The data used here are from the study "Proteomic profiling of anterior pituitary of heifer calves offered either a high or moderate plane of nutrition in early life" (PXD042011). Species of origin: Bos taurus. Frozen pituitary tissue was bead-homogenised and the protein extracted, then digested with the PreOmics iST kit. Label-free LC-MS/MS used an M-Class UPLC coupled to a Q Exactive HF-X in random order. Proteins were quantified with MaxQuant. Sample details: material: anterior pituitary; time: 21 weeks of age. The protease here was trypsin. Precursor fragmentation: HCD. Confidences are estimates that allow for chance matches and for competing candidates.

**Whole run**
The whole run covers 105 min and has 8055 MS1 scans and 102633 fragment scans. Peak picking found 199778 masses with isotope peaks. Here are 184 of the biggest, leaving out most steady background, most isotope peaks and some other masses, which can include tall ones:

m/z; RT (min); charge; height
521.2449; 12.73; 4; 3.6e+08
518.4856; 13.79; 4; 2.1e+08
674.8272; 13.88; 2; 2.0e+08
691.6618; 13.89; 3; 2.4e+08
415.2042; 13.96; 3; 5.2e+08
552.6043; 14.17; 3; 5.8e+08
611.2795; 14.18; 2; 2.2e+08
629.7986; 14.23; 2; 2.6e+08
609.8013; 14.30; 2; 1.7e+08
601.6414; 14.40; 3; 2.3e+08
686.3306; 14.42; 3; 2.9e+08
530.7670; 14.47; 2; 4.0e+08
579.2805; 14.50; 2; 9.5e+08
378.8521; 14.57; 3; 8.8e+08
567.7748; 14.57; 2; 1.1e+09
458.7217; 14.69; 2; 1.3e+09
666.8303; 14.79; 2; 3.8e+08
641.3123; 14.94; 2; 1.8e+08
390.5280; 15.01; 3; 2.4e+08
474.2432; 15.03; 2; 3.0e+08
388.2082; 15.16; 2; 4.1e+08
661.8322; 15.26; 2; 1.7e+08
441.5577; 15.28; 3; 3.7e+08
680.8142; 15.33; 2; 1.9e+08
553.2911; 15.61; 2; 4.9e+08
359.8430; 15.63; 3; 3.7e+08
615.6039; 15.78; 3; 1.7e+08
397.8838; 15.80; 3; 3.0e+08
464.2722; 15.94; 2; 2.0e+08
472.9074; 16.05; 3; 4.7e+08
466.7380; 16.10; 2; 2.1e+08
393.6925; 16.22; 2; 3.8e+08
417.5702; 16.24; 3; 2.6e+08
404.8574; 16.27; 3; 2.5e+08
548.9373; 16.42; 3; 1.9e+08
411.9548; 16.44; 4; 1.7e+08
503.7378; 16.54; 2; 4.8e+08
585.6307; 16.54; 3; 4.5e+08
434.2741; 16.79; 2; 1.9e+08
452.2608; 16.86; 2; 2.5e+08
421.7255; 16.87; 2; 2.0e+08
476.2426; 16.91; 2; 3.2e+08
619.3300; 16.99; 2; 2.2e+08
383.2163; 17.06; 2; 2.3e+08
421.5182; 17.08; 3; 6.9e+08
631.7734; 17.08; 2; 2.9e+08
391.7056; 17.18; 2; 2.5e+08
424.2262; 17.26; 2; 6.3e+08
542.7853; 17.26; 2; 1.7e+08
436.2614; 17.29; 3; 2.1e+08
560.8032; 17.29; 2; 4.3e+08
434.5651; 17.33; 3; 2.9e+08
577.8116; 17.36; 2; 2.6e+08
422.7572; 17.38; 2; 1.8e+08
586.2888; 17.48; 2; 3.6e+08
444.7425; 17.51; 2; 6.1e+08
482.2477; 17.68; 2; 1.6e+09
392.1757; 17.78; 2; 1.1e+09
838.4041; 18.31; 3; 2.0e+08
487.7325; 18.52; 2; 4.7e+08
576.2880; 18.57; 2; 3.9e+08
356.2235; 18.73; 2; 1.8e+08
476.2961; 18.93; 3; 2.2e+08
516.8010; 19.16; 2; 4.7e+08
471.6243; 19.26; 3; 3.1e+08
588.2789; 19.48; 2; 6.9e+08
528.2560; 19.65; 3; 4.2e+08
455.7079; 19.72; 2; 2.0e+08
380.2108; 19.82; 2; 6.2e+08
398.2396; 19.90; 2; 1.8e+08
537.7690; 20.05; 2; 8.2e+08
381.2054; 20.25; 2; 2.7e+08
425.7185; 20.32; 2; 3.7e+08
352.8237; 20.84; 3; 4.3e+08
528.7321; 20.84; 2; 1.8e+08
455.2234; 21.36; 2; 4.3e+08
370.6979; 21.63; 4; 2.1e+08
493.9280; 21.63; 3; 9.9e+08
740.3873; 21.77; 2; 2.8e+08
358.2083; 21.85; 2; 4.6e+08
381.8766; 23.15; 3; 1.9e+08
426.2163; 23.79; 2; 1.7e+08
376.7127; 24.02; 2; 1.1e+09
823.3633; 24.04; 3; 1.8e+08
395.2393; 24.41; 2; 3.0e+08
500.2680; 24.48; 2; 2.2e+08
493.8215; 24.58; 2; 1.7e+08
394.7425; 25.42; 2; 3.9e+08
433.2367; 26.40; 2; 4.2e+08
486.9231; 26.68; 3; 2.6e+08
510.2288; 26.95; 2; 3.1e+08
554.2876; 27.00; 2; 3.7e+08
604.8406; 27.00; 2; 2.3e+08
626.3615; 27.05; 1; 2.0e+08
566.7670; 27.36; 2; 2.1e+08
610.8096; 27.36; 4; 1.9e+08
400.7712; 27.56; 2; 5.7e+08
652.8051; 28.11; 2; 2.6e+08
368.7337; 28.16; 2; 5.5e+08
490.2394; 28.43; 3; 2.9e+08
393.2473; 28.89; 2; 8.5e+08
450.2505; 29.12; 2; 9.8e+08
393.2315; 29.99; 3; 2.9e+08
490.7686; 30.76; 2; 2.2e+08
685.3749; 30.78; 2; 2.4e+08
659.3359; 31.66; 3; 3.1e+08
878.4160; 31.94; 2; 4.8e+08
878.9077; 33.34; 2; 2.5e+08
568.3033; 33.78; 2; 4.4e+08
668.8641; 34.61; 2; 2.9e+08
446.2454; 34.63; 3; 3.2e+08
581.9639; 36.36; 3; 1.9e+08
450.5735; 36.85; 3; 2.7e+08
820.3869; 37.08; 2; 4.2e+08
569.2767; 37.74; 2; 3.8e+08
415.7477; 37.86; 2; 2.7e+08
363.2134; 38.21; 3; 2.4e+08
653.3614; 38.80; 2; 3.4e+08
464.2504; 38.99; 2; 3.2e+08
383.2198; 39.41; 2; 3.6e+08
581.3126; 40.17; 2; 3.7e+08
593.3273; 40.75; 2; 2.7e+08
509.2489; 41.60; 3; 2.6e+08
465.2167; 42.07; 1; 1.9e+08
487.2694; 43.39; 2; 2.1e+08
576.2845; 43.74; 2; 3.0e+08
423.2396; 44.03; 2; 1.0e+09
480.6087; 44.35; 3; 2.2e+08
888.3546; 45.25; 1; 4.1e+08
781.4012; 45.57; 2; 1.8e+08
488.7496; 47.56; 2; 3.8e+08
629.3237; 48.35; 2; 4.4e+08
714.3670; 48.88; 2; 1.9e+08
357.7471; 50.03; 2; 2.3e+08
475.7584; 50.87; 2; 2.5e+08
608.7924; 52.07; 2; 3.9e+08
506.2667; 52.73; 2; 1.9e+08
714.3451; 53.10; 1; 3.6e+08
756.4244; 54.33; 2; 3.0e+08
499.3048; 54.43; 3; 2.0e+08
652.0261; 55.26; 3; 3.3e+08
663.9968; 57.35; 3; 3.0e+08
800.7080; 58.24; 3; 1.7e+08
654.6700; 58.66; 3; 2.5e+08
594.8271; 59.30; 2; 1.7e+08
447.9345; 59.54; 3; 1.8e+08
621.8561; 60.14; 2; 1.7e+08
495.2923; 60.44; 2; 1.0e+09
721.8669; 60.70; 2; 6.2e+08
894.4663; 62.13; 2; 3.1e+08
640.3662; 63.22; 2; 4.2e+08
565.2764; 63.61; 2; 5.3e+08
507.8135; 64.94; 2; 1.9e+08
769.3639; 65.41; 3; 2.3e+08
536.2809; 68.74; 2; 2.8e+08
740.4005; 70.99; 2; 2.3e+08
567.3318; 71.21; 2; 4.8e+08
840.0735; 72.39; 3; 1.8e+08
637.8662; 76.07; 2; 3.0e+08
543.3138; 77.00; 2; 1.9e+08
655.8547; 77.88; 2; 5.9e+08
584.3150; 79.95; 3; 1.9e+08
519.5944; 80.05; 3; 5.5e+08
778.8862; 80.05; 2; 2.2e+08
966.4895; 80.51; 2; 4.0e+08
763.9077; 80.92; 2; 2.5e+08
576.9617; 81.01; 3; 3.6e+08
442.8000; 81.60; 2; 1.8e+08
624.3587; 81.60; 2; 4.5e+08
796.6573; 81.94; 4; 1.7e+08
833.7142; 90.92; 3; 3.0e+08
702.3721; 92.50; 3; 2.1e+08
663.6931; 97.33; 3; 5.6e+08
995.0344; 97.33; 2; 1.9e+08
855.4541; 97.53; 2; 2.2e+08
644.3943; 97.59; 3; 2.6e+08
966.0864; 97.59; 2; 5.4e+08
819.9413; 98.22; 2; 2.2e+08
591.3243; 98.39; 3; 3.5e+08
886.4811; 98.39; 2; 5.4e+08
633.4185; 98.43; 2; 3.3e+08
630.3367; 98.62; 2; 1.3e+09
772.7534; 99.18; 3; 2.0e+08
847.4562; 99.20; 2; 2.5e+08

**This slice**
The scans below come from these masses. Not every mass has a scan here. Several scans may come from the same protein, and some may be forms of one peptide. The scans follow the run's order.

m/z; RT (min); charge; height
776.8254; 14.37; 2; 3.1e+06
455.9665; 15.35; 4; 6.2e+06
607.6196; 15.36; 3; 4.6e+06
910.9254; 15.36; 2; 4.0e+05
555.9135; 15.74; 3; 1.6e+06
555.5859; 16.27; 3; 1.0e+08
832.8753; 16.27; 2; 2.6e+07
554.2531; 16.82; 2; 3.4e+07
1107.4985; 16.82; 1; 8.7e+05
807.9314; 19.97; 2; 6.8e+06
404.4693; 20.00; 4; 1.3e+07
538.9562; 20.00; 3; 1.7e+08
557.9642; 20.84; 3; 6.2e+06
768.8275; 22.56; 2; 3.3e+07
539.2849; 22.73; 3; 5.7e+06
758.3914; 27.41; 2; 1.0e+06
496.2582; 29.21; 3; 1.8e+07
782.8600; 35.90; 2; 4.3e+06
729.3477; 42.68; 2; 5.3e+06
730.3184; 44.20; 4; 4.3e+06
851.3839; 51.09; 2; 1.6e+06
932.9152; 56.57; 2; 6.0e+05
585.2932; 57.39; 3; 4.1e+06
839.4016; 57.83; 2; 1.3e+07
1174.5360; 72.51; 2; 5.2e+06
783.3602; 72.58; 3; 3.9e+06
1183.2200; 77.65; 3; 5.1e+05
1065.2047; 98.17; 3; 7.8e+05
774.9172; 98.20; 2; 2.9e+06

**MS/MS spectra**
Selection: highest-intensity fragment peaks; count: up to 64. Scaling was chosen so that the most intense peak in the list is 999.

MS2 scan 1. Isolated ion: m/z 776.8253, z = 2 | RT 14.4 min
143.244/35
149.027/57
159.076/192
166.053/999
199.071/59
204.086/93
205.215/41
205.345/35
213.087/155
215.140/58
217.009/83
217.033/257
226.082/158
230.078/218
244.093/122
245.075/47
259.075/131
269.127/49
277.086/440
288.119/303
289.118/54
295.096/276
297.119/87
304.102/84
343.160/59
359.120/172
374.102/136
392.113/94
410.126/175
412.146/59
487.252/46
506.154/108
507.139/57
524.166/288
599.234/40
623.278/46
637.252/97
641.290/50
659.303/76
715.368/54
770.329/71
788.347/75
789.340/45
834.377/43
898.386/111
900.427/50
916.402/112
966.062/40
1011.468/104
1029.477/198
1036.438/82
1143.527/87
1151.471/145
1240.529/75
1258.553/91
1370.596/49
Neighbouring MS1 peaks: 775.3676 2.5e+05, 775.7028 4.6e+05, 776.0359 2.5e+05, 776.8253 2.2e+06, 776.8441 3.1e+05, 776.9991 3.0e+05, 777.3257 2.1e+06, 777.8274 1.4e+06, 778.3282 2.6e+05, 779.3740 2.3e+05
Proposed sequence: ENADKTEQINDEM[Oxidation] - confident, 99%
Matched peaks:
* 166.053 = y1+
* 295.096 = y2+
* 410.126 = y3+
* 524.166 = y4+
* 637.252 = y5+
* 244.093 = b2+
* 659.303 = b6+
* 788.347 = b7+
* 916.402 = b8+
* 1029.477 = b9+
* 1143.527 = b10+
* 1258.553 = b11+
* 277.086 = y2-H2O+
* 392.113 = y3-H2O+
* 506.154 = y4-H2O+
* 507.139 = y4-NH3+
* 226.082 = b2-H2O+
* 297.119 = b3-H2O+
* 412.146 = b4-H2O+
* 641.290 = b6-H2O+
* 770.329 = b7-H2O+
* 898.386 = b8-H2O+
* 1011.468 = b9-H2O+
* 230.078 = internal ND
* 245.075 = internal DE
* 343.160 = internal IND
* 359.120 = internal NDE
* 487.252 = internal KTEQ

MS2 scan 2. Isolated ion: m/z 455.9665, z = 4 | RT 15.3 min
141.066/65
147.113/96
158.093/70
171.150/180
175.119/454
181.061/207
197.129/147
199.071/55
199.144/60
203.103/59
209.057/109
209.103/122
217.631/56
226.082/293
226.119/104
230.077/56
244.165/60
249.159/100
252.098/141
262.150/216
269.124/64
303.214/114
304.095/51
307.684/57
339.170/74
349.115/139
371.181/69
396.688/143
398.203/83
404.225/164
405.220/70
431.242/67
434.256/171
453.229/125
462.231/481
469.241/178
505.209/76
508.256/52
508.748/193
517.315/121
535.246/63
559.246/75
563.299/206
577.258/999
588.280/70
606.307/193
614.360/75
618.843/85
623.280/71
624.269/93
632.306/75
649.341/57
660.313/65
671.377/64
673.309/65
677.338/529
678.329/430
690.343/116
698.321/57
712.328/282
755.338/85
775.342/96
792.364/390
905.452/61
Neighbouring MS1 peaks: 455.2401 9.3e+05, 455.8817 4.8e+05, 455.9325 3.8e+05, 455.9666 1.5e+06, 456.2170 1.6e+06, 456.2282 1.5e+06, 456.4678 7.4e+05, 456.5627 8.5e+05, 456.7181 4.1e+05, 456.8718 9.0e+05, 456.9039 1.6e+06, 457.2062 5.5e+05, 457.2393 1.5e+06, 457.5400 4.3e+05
Against scan 1, the neutral mass is about 268.20 Da heavier. Moved by the same mass: scan 1's y1+ to 434.256 (y3+ here), y2+ to 563.299 (y4+ here), y3+ to 678.329 (y5+ here), y4+ to 792.364 (y6+ here), y5+ to 905.452 (y7+ here).
Proposed sequence: ENADKTEQINDEMKR - confident, 99%
Matched peaks:
* 175.119 = y1+
* 303.214 = y2+
* 434.256 = y3+
* 217.631 = y3++
* 563.299 = y4+
* 678.329 = y5+
* 792.364 = y6+
* 396.688 = y6++
* 905.452 = y7+
* 453.229 = y7++
* 632.306 = y10++
* 158.093 = y1-NH3+
* 660.313 = y5-H2O+
* 775.342 = y6-NH3+
* 508.256 = y8-H2O++
* 508.748 = y8-NH3++
* 226.082 = b2-H2O+

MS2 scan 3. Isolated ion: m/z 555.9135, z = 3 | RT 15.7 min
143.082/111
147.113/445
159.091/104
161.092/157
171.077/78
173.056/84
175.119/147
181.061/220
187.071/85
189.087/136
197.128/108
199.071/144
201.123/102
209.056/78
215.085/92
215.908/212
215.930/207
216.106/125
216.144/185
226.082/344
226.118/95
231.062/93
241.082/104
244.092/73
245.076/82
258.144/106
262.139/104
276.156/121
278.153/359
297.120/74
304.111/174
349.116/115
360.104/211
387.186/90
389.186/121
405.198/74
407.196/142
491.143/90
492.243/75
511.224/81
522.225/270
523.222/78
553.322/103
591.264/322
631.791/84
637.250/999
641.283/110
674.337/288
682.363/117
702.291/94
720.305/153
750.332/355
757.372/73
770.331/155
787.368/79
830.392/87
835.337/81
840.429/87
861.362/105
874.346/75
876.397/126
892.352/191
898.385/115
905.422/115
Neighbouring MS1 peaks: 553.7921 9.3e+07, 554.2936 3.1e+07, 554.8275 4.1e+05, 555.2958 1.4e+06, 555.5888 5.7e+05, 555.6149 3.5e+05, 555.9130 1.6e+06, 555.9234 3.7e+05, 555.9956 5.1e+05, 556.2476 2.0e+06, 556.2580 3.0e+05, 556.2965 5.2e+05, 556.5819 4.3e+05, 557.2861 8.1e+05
Relative to scan 1, the neutral mass is about 113.08 Da heavier. Recurring here: that scan's b2+. Moved by the same mass: that scan's y4+ to 637.250 (y5+ here), y5+ to 750.332 (y6+ here).
Proposed sequence: ENADKTEQIN[Deamidated]DEMK - confident, 99%
Matched peaks:
* 147.113 = y1+
* 278.153 = y2+
* 407.196 = y3+
* 522.225 = y4+
* 637.250 = y5+
* 750.332 = y6+
* 244.092 = b2+
* 389.186 = y3-H2O+
* 861.362 = y7-NH3+
* 226.082 = b2-H2O+
* 297.120 = b3-H2O+
* 641.283 = b6-H2O+
* 770.331 = b7-H2O+
* 898.385 = b8-H2O+
* 360.104 = internal N[Deamidated]DE
* 491.143 = internal N[Deamidated]DEM

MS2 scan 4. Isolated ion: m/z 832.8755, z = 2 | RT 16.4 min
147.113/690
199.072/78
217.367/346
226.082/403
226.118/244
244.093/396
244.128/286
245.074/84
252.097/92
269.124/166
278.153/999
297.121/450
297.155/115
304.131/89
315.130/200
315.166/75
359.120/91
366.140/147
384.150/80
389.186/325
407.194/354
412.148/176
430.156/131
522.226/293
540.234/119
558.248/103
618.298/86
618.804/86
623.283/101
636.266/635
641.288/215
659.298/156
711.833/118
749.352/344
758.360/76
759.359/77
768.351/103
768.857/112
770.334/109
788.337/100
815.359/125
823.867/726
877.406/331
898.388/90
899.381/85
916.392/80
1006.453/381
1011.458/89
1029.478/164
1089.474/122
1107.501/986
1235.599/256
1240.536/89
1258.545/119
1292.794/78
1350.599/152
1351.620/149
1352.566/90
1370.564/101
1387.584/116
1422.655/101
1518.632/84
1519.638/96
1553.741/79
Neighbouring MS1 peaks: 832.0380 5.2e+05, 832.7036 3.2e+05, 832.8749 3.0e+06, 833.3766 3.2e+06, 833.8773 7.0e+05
Against scan 3, the neutral mass is about 0.98 Da lighter. The peaks in common include that scan's b2+, y1+, y2+, y3+ and y4+. Shifted by that mass: that scan's y5+ to 636.266, y6+ to 749.352.
Proposed sequence: ENADKTEQINDEMK - confident, 99%
Matched peaks:
* 147.113 = y1+
* 278.153 = y2+
* 407.194 = y3+
* 522.226 = y4+
* 636.266 = y5+
* 749.352 = y6+
* 877.406 = y7+
* 1006.453 = y8+
* 1107.501 = y9+
* 1235.599 = y10+
* 618.298 = y10++
* 1350.599 = y11+
* 768.351 = y13++
* 244.093 = b2+
* 315.130 = b3+
* 430.156 = b4+
* 558.248 = b5+
* 659.298 = b6+
* 788.337 = b7+
* 916.392 = b8+
* 1029.478 = b9+
* 1258.545 = b11+
* 1387.584 = b12+
* 1518.632 = b13+
* 389.186 = y3-H2O+
* 1089.474 = y9-H2O+
* 759.359 = y13-H2O++
* 226.082 = b2-H2O+
* 297.121 = b3-H2O+
* 412.148 = b4-H2O+
* 540.234 = b5-H2O+
* 641.288 = b6-H2O+
* 770.334 = b7-H2O+
* 898.388 = b8-H2O+
* 899.381 = b8-NH3+
* 1011.458 = b9-H2O+
* 1240.536 = b11-H2O+
* 1370.564 = b12-NH3+
* 823.867 = precursor-H2O++
* 244.128 = internal DK
* 245.074 = internal DE
* 315.166 = internal ADK
* 359.120 = internal NDE
* 618.804 = y10++ isotope
* 768.857 = y13++ isotope
* 1519.638 = b13+ isotope

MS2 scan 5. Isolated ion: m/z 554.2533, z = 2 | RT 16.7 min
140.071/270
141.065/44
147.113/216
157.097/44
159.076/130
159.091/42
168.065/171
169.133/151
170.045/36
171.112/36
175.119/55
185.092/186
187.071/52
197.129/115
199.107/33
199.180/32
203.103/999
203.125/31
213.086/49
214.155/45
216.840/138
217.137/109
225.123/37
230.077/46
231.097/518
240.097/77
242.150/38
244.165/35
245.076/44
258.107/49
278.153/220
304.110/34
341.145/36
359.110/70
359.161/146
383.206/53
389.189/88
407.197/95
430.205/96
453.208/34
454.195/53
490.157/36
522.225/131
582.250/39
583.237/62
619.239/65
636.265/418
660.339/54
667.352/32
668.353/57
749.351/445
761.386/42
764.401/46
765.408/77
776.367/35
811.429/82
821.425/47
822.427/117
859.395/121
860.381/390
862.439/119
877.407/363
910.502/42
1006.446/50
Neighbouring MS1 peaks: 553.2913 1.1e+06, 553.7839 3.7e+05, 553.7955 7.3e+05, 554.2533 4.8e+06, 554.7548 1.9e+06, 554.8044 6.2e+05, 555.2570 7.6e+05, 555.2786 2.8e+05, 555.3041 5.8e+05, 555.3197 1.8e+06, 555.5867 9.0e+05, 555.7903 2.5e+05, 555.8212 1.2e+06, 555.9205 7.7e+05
Against scan 4, this peptide measures about 557.24 Da lighter. Shared peaks include scan 4's y1+, y2+, y3+, y4+, y5+, y6+, y7+ and y8+. Moved by the same mass: scan 4's b7+ to 231.097 (b2+ here).
Proposed sequence: TEQINDEMK - confident, 99%
Matched peaks:
* 147.113 = y1+
* 278.153 = y2+
* 407.197 = y3+
* 522.225 = y4+
* 636.265 = y5+
* 749.351 = y6+
* 877.407 = y7+
* 1006.446 = y8+
* 231.097 = b2+
* 359.161 = b3+
* 389.189 = y3-H2O+
* 619.239 = y5-NH3+
* 859.395 = y7-H2O+
* 860.381 = y7-NH3+
* 430.205 = y7-H2O++
* 213.086 = b2-H2O+
* 341.145 = b3-H2O+
* 203.103 = a2+
* 214.155 = internal QI-CO
* 230.077 = internal ND
* 240.097 = internal EQ-H2O
* 242.150 = internal QI
* 245.076 = internal DE
* 258.107 = internal EQ
* 490.157 = internal NDEM

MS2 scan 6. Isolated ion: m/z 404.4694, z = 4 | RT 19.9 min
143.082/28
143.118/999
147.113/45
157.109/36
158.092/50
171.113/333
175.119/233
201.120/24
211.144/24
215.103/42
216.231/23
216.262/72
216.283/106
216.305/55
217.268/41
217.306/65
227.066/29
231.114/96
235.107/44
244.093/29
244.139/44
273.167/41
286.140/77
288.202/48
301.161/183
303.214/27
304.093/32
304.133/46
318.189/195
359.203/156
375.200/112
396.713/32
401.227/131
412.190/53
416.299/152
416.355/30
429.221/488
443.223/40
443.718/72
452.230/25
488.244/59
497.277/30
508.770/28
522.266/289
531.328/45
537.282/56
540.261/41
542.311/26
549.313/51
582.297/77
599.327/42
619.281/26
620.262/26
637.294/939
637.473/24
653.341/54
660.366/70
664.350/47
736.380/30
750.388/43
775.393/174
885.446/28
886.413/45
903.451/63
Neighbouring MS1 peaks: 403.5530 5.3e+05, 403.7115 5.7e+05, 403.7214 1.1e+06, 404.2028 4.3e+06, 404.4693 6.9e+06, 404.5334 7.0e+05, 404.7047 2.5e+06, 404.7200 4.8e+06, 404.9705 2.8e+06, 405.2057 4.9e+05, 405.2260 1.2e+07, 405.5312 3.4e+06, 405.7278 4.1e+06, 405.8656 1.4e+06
Proposed sequence: RSGQLGLQDEDLRK - confident, 99%
Matched peaks:
* 147.113 = y1+
* 303.214 = y2+
* 416.299 = y3+
* 531.328 = y4+
* 660.366 = y5+
* 775.393 = y6+
* 903.451 = y7+
* 452.230 = y7++
* 508.770 = y8++
* 537.282 = y9++
* 244.139 = b2+
* 301.161 = b3+
* 429.221 = b4+
* 599.327 = b6+
* 885.446 = y7-H2O+
* 443.223 = y7-H2O++
* 443.718 = y7-NH3++
* 412.190 = b4-NH3+
* 582.297 = b6-NH3+
* 273.167 = a3+
* 401.227 = a4+

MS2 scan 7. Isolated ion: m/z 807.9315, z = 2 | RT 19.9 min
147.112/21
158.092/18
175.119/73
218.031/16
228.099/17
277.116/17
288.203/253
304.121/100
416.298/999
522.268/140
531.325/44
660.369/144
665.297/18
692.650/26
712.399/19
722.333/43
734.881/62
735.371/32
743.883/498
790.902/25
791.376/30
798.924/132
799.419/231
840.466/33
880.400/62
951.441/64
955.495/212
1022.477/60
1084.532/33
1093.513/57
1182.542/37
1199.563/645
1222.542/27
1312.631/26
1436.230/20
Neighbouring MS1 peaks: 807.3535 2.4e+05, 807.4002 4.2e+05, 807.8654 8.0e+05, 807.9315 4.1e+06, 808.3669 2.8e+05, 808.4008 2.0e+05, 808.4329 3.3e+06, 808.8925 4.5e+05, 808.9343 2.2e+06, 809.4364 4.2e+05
The same neutral mass as scan 6, at another charge and at about the same time. Shared peaks include scan 6's y1+, y3+, y4+ and y5+.
Proposed sequence: RSGQLGLQDEDLRK - confident, 99%
Matched peaks:
* 147.112 = y1+
* 416.298 = y3+
* 531.325 = y4+
* 660.369 = y5+
* 712.399 = b7+
* 840.466 = b8+
* 955.495 = b9+
* 1084.532 = b10+
* 1199.563 = b11+
* 1312.631 = b12+
* 734.881 = b13++
* 1182.542 = b11-NH3+
* 798.924 = precursor-H2O++
* 799.419 = precursor-NH3++

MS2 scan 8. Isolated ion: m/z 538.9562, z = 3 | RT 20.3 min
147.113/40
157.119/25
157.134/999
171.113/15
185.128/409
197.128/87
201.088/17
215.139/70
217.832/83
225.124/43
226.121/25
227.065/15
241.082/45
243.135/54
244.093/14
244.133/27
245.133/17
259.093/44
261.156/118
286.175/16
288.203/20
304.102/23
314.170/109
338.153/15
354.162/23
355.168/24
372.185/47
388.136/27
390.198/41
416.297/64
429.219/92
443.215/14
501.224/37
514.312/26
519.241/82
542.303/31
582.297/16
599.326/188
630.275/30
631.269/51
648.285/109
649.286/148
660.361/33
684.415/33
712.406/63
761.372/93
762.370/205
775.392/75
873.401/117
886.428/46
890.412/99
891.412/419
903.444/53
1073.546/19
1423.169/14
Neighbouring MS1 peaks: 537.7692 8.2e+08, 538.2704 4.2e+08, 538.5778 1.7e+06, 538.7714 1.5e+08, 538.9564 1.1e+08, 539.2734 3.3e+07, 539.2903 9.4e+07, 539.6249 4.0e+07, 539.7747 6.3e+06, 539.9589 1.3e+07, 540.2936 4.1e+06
Same neutral mass as scan 7, at another charge and at about the same time. Recurring here: scan 7's b7+, y1+, y3+ and y5+.
Proposed sequence: RSGQLGLQDEDLRK - confident, 99%
Matched peaks:
* 147.113 = y1+
* 416.297 = y3+
* 660.361 = y5+
* 775.392 = y6+
* 903.444 = y7+
* 1073.546 = y9+
* 429.219 = b4+
* 542.303 = b5+
* 599.326 = b6+
* 712.406 = b7+
* 886.428 = y7-NH3+
* 582.297 = b6-NH3+
* 684.415 = a7+
Likely co-fragmented peptide: AIEIEEENK (2+, m/z 537.77): b2+ 185.128, y2+ 261.156, b3+ 314.170, y3+ 390.198, y4+ 519.241, y5+ 648.285, y7+ 890.412

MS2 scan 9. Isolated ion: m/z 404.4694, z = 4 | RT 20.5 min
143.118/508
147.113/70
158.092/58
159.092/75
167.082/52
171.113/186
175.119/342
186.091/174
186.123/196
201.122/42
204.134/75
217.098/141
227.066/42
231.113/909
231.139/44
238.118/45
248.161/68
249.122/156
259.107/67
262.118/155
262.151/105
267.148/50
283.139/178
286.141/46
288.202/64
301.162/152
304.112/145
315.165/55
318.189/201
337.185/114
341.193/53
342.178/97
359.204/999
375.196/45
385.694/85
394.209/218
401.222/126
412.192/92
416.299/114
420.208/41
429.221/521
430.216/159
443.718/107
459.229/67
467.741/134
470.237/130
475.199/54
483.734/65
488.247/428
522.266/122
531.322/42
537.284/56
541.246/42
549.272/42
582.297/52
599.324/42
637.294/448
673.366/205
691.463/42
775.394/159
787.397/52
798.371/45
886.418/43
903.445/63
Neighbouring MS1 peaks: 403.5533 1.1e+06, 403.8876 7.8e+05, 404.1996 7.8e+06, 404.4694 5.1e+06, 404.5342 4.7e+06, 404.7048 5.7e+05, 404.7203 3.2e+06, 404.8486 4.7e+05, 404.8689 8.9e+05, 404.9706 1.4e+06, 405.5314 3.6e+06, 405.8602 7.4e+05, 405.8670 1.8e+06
The same precursor as scan 6. The peaks in common include that scan's b4+, b6+, y1+, y3+, y4+, y6+, y7+ and y9++.
Proposed sequence: RSGQLGLQDEDLRK - confident, 99%
Matched peaks:
* 147.113 = y1+
* 416.299 = y3+
* 531.322 = y4+
* 775.394 = y6+
* 903.445 = y7+
* 537.284 = y9++
* 301.162 = b3+
* 429.221 = b4+
* 599.324 = b6+
* 443.718 = y7-NH3++
* 412.192 = b4-NH3+
* 582.297 = b6-NH3+
* 401.222 = a4+

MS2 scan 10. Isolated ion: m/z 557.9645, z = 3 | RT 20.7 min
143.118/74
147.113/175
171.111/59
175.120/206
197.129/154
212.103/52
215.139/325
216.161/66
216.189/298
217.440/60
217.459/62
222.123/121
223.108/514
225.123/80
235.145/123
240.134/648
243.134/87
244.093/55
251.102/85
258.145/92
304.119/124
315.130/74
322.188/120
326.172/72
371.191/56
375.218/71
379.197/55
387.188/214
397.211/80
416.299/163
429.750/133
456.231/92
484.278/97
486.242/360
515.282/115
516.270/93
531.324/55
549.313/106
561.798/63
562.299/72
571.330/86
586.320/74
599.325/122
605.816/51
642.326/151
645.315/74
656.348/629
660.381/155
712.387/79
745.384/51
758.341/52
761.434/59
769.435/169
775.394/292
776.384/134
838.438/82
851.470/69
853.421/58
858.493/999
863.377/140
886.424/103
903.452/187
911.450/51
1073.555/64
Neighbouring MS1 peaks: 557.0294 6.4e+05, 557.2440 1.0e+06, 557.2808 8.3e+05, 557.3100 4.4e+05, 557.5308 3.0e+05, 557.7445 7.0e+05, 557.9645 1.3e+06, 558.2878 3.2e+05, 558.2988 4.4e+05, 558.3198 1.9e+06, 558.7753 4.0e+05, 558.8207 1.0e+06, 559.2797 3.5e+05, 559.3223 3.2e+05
Compared with scan 6, this peptide measures about 57.02 Da heavier. Shared peaks include that scan's y1+, y3+, y4+, y6+ and y7+. Moved by the same mass: that scan's b4+ to 486.242, b6+ to 656.348.
Proposed sequence: [Carbamidomethyl]-RSGQLGLQDEDLRK - leaning, 65%
Matched peaks:
* 147.113 = y1+
* 416.299 = y3+
* 531.324 = y4+
* 775.394 = y6+
* 903.452 = y7+
* 1073.555 = y9+
* 486.242 = b4+
* 599.325 = b5+
* 656.348 = b6+
* 769.435 = b7+
* 379.197 = y6-H2O++
* 886.424 = y7-NH3+
* 571.330 = a5+

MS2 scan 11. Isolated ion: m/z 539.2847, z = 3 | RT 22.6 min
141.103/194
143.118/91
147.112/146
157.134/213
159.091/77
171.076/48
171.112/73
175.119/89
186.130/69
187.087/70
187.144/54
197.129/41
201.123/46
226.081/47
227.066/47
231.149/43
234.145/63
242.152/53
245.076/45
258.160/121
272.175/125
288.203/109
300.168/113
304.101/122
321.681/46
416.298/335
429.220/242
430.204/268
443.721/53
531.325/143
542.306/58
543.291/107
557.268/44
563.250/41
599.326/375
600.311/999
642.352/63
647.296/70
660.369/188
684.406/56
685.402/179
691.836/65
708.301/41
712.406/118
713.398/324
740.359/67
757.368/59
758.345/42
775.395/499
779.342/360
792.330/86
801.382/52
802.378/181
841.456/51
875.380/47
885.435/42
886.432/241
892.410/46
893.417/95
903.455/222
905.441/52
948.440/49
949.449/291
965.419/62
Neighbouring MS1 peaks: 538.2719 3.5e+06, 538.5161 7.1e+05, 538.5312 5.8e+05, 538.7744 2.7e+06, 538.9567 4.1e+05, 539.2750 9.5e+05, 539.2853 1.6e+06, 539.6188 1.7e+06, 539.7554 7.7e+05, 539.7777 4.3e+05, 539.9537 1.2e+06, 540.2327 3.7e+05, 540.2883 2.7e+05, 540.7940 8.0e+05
Compared with scan 6, the neutral mass is about 0.98 Da heavier. Recurring here: that scan's y1+, y3+, y4+, y5+, y6+ and y7+. Moved by the same mass: that scan's b4+ to 430.204, b6+ to 600.311.
Proposed sequence: RSGQ[Deamidated]LGLQDEDLRK - fairly confident, 85%
Matched peaks:
* 147.112 = y1+
* 416.298 = y3+
* 531.325 = y4+
* 660.369 = y5+
* 775.395 = y6+
* 903.455 = y7+
* 430.204 = b4+
* 543.291 = b5+
* 600.311 = b6+
* 713.398 = b7+
* 841.456 = b8+
* 642.352 = y5-H2O+
* 321.681 = y5-H2O++
* 885.435 = y7-H2O+
* 886.432 = y7-NH3+
* 443.721 = y7-NH3++
* 685.402 = a7+
* 143.118 = internal LG-CO
* 171.112 = internal LG
* 227.066 = internal DE-H2O
* 242.152 = internal LQ
* 245.076 = internal DE

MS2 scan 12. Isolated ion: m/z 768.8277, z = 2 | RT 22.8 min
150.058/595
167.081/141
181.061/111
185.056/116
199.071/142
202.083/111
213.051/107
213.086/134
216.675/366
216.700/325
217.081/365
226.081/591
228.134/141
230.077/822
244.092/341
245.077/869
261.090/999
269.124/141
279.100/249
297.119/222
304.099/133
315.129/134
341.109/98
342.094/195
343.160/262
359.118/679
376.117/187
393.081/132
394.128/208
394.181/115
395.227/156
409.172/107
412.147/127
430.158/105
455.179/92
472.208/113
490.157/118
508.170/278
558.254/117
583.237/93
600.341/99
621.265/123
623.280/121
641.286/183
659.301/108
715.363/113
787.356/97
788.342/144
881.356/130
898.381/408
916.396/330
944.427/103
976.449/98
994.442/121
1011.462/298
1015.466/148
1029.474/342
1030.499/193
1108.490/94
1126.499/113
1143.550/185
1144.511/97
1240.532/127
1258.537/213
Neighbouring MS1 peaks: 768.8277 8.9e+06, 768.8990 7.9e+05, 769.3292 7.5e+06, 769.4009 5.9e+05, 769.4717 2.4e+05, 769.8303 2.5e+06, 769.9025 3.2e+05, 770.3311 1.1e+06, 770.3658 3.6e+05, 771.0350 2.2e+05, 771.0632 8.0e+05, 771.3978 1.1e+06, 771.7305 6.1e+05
Compared with scan 1, the neutral mass is about 16.00 Da lighter. The peaks in common include scan 1's b2+, b6+, b7+, b8+, b9+ and b11+. Moved by the same mass: scan 1's y1+ to 150.058, y2+ to 279.100, y3+ to 394.128, y4+ to 508.170, y5+ to 621.265.
Proposed sequence: ENADKTEQINDEM - confident, 99%
Matched peaks:
* 150.058 = y1+
* 279.100 = y2+
* 394.128 = y3+
* 508.170 = y4+
* 621.265 = y5+
* 244.092 = b2+
* 315.129 = b3+
* 430.158 = b4+
* 558.254 = b5+
* 659.301 = b6+
* 788.342 = b7+
* 916.396 = b8+
* 1029.474 = b9+
* 1258.537 = b11+
* 261.090 = y2-H2O+
* 376.117 = y3-H2O+
* 490.157 = y4-H2O+
* 226.081 = b2-H2O+
* 297.119 = b3-H2O+
* 412.147 = b4-H2O+
* 641.286 = b6-H2O+
* 898.381 = b8-H2O+
* 1011.462 = b9-H2O+
* 1126.499 = b10-NH3+
* 1240.532 = b11-H2O+
* 202.083 = internal ND-CO
* 217.081 = internal DE-CO
* 228.134 = internal IN
* 230.077 = internal ND
* 245.077 = internal DE
* 341.109 = internal NDE-H2O
* 343.160 = internal IND
* 359.118 = internal NDE

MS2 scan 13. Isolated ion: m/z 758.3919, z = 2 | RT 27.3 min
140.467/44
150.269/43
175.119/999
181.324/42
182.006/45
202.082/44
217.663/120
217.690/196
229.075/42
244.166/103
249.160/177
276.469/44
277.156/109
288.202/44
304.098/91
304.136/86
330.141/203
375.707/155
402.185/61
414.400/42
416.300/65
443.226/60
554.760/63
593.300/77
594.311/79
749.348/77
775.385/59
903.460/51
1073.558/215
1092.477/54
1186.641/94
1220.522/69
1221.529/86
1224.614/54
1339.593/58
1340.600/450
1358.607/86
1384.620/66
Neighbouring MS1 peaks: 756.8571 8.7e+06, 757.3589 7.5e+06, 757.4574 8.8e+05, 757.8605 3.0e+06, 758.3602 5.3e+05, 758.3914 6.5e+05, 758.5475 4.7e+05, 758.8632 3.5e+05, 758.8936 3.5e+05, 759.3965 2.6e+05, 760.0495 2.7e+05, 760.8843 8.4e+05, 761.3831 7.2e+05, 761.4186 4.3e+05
Relative to scan 8, this peptide measures about 99.08 Da lighter. The peaks in common include scan 8's y3+, y7+ and y9+. Moved by the same mass: scan 8's b4+ to 330.141 (b3+ here), b5+ to 443.226 (b4+ here).
Proposed sequence: [Carbamidomethyl]-SGQLGLQDEDLRK - leaning, 65%
Matched peaks:
* 416.300 = y3+
* 903.460 = y7+
* 1073.558 = y9+
* 1186.641 = y10+
* 202.082 = b2+
* 330.141 = b3+
* 443.226 = b4+

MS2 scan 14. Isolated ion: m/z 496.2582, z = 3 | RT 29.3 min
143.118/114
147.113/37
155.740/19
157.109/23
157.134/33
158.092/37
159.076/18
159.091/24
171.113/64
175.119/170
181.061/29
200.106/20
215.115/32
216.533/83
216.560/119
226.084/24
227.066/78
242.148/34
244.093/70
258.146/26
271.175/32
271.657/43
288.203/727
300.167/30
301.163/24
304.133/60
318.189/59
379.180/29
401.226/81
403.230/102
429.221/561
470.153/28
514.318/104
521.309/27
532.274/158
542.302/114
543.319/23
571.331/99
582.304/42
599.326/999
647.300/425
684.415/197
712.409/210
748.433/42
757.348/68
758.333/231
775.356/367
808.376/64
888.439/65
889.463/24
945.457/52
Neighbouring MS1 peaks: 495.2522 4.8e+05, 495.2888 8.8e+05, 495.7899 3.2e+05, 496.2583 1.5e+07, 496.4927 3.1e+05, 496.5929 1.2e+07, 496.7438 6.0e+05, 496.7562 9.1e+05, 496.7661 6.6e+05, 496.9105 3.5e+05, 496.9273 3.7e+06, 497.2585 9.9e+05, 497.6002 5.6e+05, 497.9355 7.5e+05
Relative to scan 8, the neutral mass is about 128.09 Da lighter. The peaks in common include scan 8's b4+, b5+, b6+ and b7+. Shifted by that mass: scan 8's y3+ to 288.203 (y2+ here), y5+ to 532.274 (y4+ here), y6+ to 647.300 (y5+ here), y7+ to 775.356 (y6+ here), y9+ to 945.457 (y8+ here).
Proposed sequence: RSGQLGLQDEDLR - confident, 99%
Matched peaks:
* 175.119 = y1+
* 288.203 = y2+
* 403.230 = y3+
* 532.274 = y4+
* 647.300 = y5+
* 775.356 = y6+
* 888.439 = y7+
* 945.457 = y8+
* 301.163 = b3+
* 429.221 = b4+
* 215.115 = b4++
* 542.302 = b5+
* 271.657 = b5++
* 599.326 = b6+
* 300.167 = b6++
* 712.409 = b7+
* 157.109 = y1-H2O+
* 158.092 = y1-NH3+
* 271.175 = y2-NH3+
* 757.348 = y6-H2O+
* 758.333 = y6-NH3+
* 379.180 = y6-H2O++
* 582.304 = b6-NH3+
* 401.226 = a4+
* 571.331 = a6+
* 684.415 = a7+
* 143.118 = internal LG-CO
* 171.113 = internal LG
* 242.148 = internal QL
* 244.093 = internal QD

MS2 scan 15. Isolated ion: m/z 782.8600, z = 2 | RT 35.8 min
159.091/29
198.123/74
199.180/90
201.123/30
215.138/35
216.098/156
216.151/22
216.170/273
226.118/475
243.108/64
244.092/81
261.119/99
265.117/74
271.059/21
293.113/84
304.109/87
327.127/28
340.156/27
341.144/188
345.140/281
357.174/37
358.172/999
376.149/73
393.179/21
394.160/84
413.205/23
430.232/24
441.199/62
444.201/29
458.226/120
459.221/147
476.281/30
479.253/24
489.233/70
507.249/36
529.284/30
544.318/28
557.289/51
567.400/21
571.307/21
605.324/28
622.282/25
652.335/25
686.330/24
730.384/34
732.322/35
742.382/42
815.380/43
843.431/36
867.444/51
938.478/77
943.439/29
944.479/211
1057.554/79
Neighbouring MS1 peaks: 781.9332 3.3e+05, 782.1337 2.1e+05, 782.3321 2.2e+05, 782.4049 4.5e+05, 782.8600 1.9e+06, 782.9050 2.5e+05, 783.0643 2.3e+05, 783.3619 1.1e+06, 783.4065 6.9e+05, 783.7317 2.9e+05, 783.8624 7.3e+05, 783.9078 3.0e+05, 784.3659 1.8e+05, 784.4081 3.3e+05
Proposed sequence: TNEIVEEQYTPQN - confident, 99%
Matched peaks:
* 261.119 = y2+
* 358.172 = y3+
* 459.221 = y4+
* 622.282 = y5+
* 216.098 = b2+
* 345.140 = b3+
* 458.226 = b4+
* 557.289 = b5+
* 686.330 = b6+
* 815.380 = b7+
* 943.439 = b8+
* 243.108 = y2-H2O+
* 244.092 = y2-NH3+
* 341.144 = y3-NH3+
* 732.322 = y6-H2O+
* 327.127 = b3-H2O+
* 441.199 = b4-NH3+
* 430.232 = a4+
* 198.123 = internal PQ-CO
* 226.118 = internal PQ
* 265.117 = internal YT
* 357.174 = internal NEI
* 393.179 = internal QYT

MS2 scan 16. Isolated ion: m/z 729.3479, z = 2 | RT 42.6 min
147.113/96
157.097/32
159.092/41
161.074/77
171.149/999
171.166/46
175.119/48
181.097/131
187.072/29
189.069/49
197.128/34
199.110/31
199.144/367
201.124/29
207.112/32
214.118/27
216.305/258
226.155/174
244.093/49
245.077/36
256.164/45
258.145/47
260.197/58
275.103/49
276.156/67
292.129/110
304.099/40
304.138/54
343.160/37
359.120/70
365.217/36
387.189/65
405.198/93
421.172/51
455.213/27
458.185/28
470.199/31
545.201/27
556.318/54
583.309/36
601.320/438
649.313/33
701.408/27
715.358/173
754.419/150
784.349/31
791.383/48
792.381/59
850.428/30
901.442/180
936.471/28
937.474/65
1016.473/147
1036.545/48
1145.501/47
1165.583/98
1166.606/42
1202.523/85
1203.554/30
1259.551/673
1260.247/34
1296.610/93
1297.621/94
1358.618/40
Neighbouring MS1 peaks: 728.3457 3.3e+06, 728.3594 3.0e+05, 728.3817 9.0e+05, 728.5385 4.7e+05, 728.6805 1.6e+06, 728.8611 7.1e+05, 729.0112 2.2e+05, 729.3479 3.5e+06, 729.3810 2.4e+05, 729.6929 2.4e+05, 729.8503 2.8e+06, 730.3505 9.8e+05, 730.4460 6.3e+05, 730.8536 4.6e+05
Proposed sequence: VVGGEDWNPVEEK - confident, 99%
Matched peaks:
* 147.113 = y1+
* 276.156 = y2+
* 405.198 = y3+
* 601.320 = y5+
* 715.358 = y6+
* 901.442 = y7+
* 1016.473 = y8+
* 1145.501 = y9+
* 1202.523 = y10+
* 1259.551 = y11+
* 1358.618 = y12+
* 199.144 = b2+
* 256.164 = b3+
* 258.145 = y2-H2O+
* 387.189 = y3-H2O+
* 583.309 = y5-H2O+
* 171.149 = a2+
* 157.097 = internal VG
* 187.072 = internal GE
* 197.128 = internal PV
* 214.118 = internal VGG
* 244.093 = internal GGE
* 245.077 = internal ED
* 343.160 = internal VGGE
* 359.120 = internal GGED
* 455.213 = internal PVEE
* 545.201 = internal EDWN
* 159.092 = immonium W

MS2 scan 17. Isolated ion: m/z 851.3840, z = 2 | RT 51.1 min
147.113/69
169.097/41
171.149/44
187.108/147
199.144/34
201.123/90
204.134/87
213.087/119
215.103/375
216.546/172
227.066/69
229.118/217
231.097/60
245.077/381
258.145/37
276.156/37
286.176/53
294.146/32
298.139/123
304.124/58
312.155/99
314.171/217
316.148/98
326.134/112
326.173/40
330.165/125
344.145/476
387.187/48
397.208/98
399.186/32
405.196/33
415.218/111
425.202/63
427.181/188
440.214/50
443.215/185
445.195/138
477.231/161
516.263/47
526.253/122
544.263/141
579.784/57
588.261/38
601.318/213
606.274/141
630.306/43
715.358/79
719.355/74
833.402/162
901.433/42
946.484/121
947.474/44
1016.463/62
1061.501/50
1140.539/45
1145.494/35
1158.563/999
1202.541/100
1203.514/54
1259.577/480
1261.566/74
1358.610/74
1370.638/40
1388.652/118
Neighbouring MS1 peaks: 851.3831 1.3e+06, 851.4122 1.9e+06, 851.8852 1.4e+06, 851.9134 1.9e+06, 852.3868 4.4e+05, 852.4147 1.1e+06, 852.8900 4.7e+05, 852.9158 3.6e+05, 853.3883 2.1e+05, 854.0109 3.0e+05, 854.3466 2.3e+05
Against scan 16, this peptide measures about 244.07 Da heavier. Recurring here: that scan's y5+, y6+, y7+, y8+, y9+, y10+, y11+ and y12+. Shifted by that mass: that scan's b2+ to 443.215 (b4+ here).
Proposed sequence: EDVVGGEDWNPVEEK - confident, 99%
Matched peaks:
* 147.113 = y1+
* 276.156 = y2+
* 405.196 = y3+
* 601.318 = y5+
* 715.358 = y6+
* 901.433 = y7+
* 1016.463 = y8+
* 1145.494 = y9+
* 1202.541 = y10+
* 1259.577 = y11+
* 1358.610 = y12+
* 245.077 = b2+
* 344.145 = b3+
* 443.215 = b4+
* 258.145 = y2-H2O+
* 387.187 = y3-H2O+
* 227.066 = b2-H2O+
* 326.134 = b3-H2O+
* 425.202 = b4-H2O+
* 316.148 = a3+
* 415.218 = a4+
* 314.171 = internal DVV
* 326.173 = internal PVE
* 440.214 = internal NPVE

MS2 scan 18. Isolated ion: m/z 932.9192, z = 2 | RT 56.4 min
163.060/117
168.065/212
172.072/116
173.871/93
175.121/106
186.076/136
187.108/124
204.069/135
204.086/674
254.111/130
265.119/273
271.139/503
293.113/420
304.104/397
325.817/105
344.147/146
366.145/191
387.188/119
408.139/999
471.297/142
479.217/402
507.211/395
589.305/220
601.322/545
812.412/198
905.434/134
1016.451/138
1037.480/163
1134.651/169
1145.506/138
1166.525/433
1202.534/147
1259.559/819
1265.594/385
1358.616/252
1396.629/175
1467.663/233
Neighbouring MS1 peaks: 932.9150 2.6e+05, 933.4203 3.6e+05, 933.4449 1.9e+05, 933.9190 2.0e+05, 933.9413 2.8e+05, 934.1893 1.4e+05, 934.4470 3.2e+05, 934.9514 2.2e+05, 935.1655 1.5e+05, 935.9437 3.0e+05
Compared with scan 17, the neutral mass is about 163.07 Da heavier. Recurring here: that scan's y5+, y8+, y9+, y10+, y11+ and y12+. Moved by the same mass: that scan's b2+ to 408.139 (b3+ here), b3+ to 507.211 (b4+ here).
Proposed sequence: YEDVVGGEDWNPVEEK - confident, 99%
Matched peaks:
* 601.322 = y5+
* 1016.451 = y8+
* 1145.506 = y9+
* 1202.534 = y10+
* 1259.559 = y11+
* 1358.616 = y12+
* 293.113 = b2+
* 408.139 = b3+
* 507.211 = b4+
* 387.188 = y3-H2O+
* 265.119 = a2+
* 344.147 = internal EDV

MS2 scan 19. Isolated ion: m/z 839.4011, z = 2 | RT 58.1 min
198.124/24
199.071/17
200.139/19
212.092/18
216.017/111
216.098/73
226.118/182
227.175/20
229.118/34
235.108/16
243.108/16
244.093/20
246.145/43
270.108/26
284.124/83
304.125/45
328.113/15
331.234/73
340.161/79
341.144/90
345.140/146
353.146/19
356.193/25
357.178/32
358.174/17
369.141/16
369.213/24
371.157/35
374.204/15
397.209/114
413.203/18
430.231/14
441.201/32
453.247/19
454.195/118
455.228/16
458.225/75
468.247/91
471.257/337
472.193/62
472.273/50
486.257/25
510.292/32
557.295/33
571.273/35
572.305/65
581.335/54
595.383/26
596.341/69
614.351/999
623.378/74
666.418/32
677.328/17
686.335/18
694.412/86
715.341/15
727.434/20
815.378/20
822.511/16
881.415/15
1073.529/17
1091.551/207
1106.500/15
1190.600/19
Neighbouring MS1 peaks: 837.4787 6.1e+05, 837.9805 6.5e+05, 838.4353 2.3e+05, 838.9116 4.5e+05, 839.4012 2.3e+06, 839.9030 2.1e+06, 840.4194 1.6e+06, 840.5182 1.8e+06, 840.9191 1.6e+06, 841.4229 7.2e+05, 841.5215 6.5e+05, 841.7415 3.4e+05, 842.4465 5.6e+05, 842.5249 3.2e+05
Relative to scan 15, the neutral mass is about 113.08 Da heavier. Recurring here: that scan's b2+, b3+, b4+, b5+, b6+ and b7+. Shifted by that mass: that scan's y2+ to 374.204 (y3+ here), y3+ to 471.257 (y4+ here), y4+ to 572.305 (y5+ here).
Proposed sequence: TNEIVEEQYTPQNL - confident, 99%
Matched peaks:
* 246.145 = y2+
* 374.204 = y3+
* 471.257 = y4+
* 572.305 = y5+
* 216.098 = b2+
* 345.140 = b3+
* 458.225 = b4+
* 557.295 = b5+
* 686.335 = b6+
* 815.378 = b7+
* 1106.500 = b9+
* 229.118 = y2-NH3+
* 356.193 = y3-H2O+
* 357.178 = y3-NH3+
* 453.247 = y4-H2O+
* 199.071 = b2-NH3+
* 328.113 = b3-NH3+
* 441.201 = b4-NH3+
* 430.231 = a4+
* 340.161 = internal PQN

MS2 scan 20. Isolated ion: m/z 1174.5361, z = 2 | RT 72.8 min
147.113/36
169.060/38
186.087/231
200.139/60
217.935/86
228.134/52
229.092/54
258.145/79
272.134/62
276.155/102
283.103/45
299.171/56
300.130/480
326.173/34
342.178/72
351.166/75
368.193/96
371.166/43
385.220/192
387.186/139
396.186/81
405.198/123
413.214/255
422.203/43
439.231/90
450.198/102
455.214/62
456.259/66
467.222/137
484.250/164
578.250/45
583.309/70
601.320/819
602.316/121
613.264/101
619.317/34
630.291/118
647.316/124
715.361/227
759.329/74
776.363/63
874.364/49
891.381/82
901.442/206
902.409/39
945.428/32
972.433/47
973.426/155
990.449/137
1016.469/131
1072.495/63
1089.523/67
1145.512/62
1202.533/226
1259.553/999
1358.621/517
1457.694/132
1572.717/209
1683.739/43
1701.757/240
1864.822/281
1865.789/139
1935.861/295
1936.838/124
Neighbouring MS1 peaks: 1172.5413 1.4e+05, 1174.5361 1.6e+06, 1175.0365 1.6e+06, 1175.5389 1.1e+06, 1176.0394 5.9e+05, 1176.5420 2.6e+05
Against scan 18, this peptide measures about 483.23 Da heavier. Shared peaks include that scan's y5+, y8+, y9+, y10+, y11+ and y12+. Shifted by that mass: that scan's b2+ to 776.363 (b7+ here), b3+ to 891.381 (b8+ here), b4+ to 990.449 (b9+ here).
Proposed sequence: ANNIAYEDVVGGEDWNPVEEK - confident, 99%
Matched peaks:
* 147.113 = y1+
* 276.155 = y2+
* 405.198 = y3+
* 601.320 = y5+
* 715.361 = y6+
* 901.442 = y7+
* 1016.469 = y8+
* 1145.512 = y9+
* 1202.533 = y10+
* 1259.553 = y11+
* 1358.621 = y12+
* 1457.694 = y13+
* 1572.717 = y14+
* 1701.757 = y15+
* 1864.822 = y16+
* 1935.861 = y17+
* 186.087 = b2+
* 300.130 = b3+
* 413.214 = b4+
* 484.250 = b5+
* 647.316 = b6+
* 776.363 = b7+
* 891.381 = b8+
* 990.449 = b9+
* 1089.523 = b10+
* 258.145 = y2-H2O+
* 387.186 = y3-H2O+
* 583.309 = y5-H2O+
* 1683.739 = y15-H2O+
* 169.060 = b2-NH3+
* 283.103 = b3-NH3+
* 396.186 = b4-NH3+
* 467.222 = b5-NH3+
* 759.329 = b7-NH3+
* 874.364 = b8-NH3+
* 972.433 = b9-H2O+
* 973.426 = b9-NH3+
* 1072.495 = b10-NH3+
* 272.134 = a3+
* 385.220 = a4+
* 456.259 = a5+
* 619.317 = a6+
* 200.139 = internal NI-CO
* 228.134 = internal NI
* 229.092 = internal NN
* 299.171 = internal NIA
* 326.173 = internal PVE
* 342.178 = internal NNI
* 455.214 = internal PVEE

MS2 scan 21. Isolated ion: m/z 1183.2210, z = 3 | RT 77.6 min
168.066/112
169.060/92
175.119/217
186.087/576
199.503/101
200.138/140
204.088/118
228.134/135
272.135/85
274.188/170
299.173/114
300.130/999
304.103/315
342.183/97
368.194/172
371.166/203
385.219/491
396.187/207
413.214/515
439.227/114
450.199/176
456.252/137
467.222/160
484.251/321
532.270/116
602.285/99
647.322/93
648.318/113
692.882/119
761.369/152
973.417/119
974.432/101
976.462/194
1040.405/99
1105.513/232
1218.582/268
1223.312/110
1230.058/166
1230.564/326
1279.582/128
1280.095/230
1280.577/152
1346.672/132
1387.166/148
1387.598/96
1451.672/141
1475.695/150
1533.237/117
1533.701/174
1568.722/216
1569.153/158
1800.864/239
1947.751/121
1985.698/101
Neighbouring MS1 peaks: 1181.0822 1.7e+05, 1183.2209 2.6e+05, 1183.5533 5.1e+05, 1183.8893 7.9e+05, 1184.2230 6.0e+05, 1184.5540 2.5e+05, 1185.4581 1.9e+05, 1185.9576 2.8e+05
Relative to scan 20, the neutral mass is about 1199.58 Da heavier. The peaks in common include that scan's b2+, b3+, b4+, b5+ and b6+. Moved by the same mass: scan 20's y1+ to 1346.672 (y11+ here).
Proposed sequence: ANNIAYEDVVGGEDWNPVEEKIESQTQEEVR - confident, 99%
Matched peaks:
* 175.119 = y1+
* 274.188 = y2+
* 532.270 = y4+
* 761.369 = y6+
* 976.462 = y8+
* 1105.513 = y9+
* 1218.582 = y10+
* 1346.672 = y11+
* 1800.864 = y15+
* 1230.058 = y21++
* 1279.582 = y22++
* 186.087 = b2+
* 300.130 = b3+
* 413.214 = b4+
* 484.251 = b5+
* 647.322 = b6+
* 385.219 = y3-H2O+
* 169.060 = b2-NH3+
* 396.187 = b4-NH3+
* 467.222 = b5-NH3+
* 973.417 = b9-NH3+
* 272.135 = a3+
* 456.252 = a5+
* 200.138 = internal NI-CO
* 228.134 = internal NI
* 299.173 = internal NIA
* 1230.564 = y21++ isotope
* 1280.095 = y22++ isotope

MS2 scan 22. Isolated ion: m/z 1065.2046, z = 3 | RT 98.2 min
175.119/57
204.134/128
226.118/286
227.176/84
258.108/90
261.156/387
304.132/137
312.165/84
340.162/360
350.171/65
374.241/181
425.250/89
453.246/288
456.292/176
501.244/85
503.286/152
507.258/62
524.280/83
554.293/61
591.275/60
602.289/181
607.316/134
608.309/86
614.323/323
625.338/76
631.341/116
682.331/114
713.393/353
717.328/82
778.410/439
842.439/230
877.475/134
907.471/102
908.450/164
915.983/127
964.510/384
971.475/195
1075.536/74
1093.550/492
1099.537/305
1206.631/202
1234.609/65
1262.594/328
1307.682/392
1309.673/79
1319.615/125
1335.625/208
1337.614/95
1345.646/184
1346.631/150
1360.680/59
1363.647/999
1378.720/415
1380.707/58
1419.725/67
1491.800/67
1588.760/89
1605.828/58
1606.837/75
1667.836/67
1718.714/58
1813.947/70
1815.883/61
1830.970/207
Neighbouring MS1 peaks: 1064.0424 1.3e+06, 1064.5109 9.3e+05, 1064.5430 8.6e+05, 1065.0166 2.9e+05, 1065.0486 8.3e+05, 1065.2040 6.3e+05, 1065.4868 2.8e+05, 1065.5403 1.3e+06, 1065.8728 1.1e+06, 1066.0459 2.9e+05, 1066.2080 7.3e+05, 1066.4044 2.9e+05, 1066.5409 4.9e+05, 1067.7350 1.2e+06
Proposed sequence: no peptide assigned

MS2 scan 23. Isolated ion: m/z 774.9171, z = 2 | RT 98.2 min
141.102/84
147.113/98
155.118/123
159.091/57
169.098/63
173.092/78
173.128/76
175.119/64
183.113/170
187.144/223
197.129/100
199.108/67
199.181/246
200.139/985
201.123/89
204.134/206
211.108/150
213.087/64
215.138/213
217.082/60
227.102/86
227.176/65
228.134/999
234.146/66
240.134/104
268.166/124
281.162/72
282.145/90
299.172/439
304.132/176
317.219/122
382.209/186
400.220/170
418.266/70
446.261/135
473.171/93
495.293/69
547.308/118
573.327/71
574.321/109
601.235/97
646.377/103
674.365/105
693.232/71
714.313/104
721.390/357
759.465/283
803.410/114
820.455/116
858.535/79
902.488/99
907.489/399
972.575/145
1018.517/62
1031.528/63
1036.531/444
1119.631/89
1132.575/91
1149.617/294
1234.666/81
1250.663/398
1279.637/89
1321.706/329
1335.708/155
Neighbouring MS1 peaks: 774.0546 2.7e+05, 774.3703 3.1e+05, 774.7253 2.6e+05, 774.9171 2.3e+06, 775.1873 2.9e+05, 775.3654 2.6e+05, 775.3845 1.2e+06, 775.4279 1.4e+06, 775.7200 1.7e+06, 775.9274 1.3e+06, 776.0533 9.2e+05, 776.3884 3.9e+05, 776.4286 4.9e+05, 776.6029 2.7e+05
Proposed sequence: NLATLESVFQELGK - confident, 99%
Matched peaks:
* 147.113 = y1+
* 204.134 = y2+
* 317.219 = y3+
* 446.261 = y4+
* 574.321 = y5+
* 721.390 = y6+
* 820.455 = y7+
* 907.489 = y8+
* 1036.531 = y9+
* 1149.617 = y10+
* 1250.663 = y11+
* 1321.706 = y12+
* 228.134 = b2+
* 299.172 = b3+
* 400.220 = b4+
* 1018.517 = y9-H2O+
* 211.108 = b2-NH3+
* 281.162 = b3-H2O+
* 282.145 = b3-NH3+
* 382.209 = b4-H2O+
* 495.293 = b5-H2O+
* 200.139 = a2+
* 173.092 = internal AT
* 187.144 = internal TL-CO
* 197.129 = internal TL-H2O
* 215.138 = internal TL
* 217.082 = internal ES

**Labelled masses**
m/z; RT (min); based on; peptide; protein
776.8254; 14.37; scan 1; ENADKTEQINDEM[Oxidation]; SCG2
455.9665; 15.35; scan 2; ENADKTEQINDEMKR; SCG2
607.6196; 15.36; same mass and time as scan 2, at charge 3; ENADKTEQINDEMKR; SCG2
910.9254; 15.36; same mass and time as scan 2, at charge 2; ENADKTEQINDEMKR; SCG2
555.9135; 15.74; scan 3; ENADKTEQIN[Deamidated]DEMK; SCG2
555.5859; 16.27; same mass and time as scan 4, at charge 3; ENADKTEQINDEMK; SCG2
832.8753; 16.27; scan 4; ENADKTEQINDEMK; SCG2
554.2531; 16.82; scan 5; TEQINDEMK; SCG2
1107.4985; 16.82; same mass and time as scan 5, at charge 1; TEQINDEMK; SCG2
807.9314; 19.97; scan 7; RSGQLGLQDEDLRK; SCG2
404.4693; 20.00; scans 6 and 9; RSGQLGLQDEDLRK; SCG2
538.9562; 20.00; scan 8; RSGQLGLQDEDLRK; SCG2
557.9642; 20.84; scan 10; [Carbamidomethyl]-RSGQLGLQDEDLRK (uncertain); SCG2, if the peptide is right
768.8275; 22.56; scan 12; ENADKTEQINDEM; SCG2
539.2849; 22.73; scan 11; RSGQ[Deamidated]LGLQDEDLRK; SCG2
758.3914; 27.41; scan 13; [Carbamidomethyl]-SGQLGLQDEDLRK (uncertain); SCG2, if the peptide is right
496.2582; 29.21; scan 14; RSGQLGLQDEDLR; SCG2
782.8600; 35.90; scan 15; TNEIVEEQYTPQN; SCG2
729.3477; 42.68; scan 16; VVGGEDWNPVEEK; SCG2
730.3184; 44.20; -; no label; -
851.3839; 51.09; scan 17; EDVVGGEDWNPVEEK; SCG2
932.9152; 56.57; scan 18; YEDVVGGEDWNPVEEK; SCG2
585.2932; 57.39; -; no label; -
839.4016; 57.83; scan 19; TNEIVEEQYTPQNL; SCG2
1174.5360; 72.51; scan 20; ANNIAYEDVVGGEDWNPVEEK; SCG2
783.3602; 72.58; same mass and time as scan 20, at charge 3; ANNIAYEDVVGGEDWNPVEEK; SCG2
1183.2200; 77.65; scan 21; ANNIAYEDVVGGEDWNPVEEKIESQTQEEVR; SCG2
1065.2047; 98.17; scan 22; no label; -
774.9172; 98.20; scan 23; NLATLESVFQELGK; SCG2

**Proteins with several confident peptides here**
- Scans 1, 2, 3, 4, 5, 6, 7, 8, 9, 11, 12, 14, 15, 16, 17, 18, 19, 20, 21 and 23: 14 peptides of Secretogranin-2 (SCG2, P20616). These scans cover residues 181-206, 235-265 and 269-296 of its 613 residues. Scans 10 and 13 may belong here too.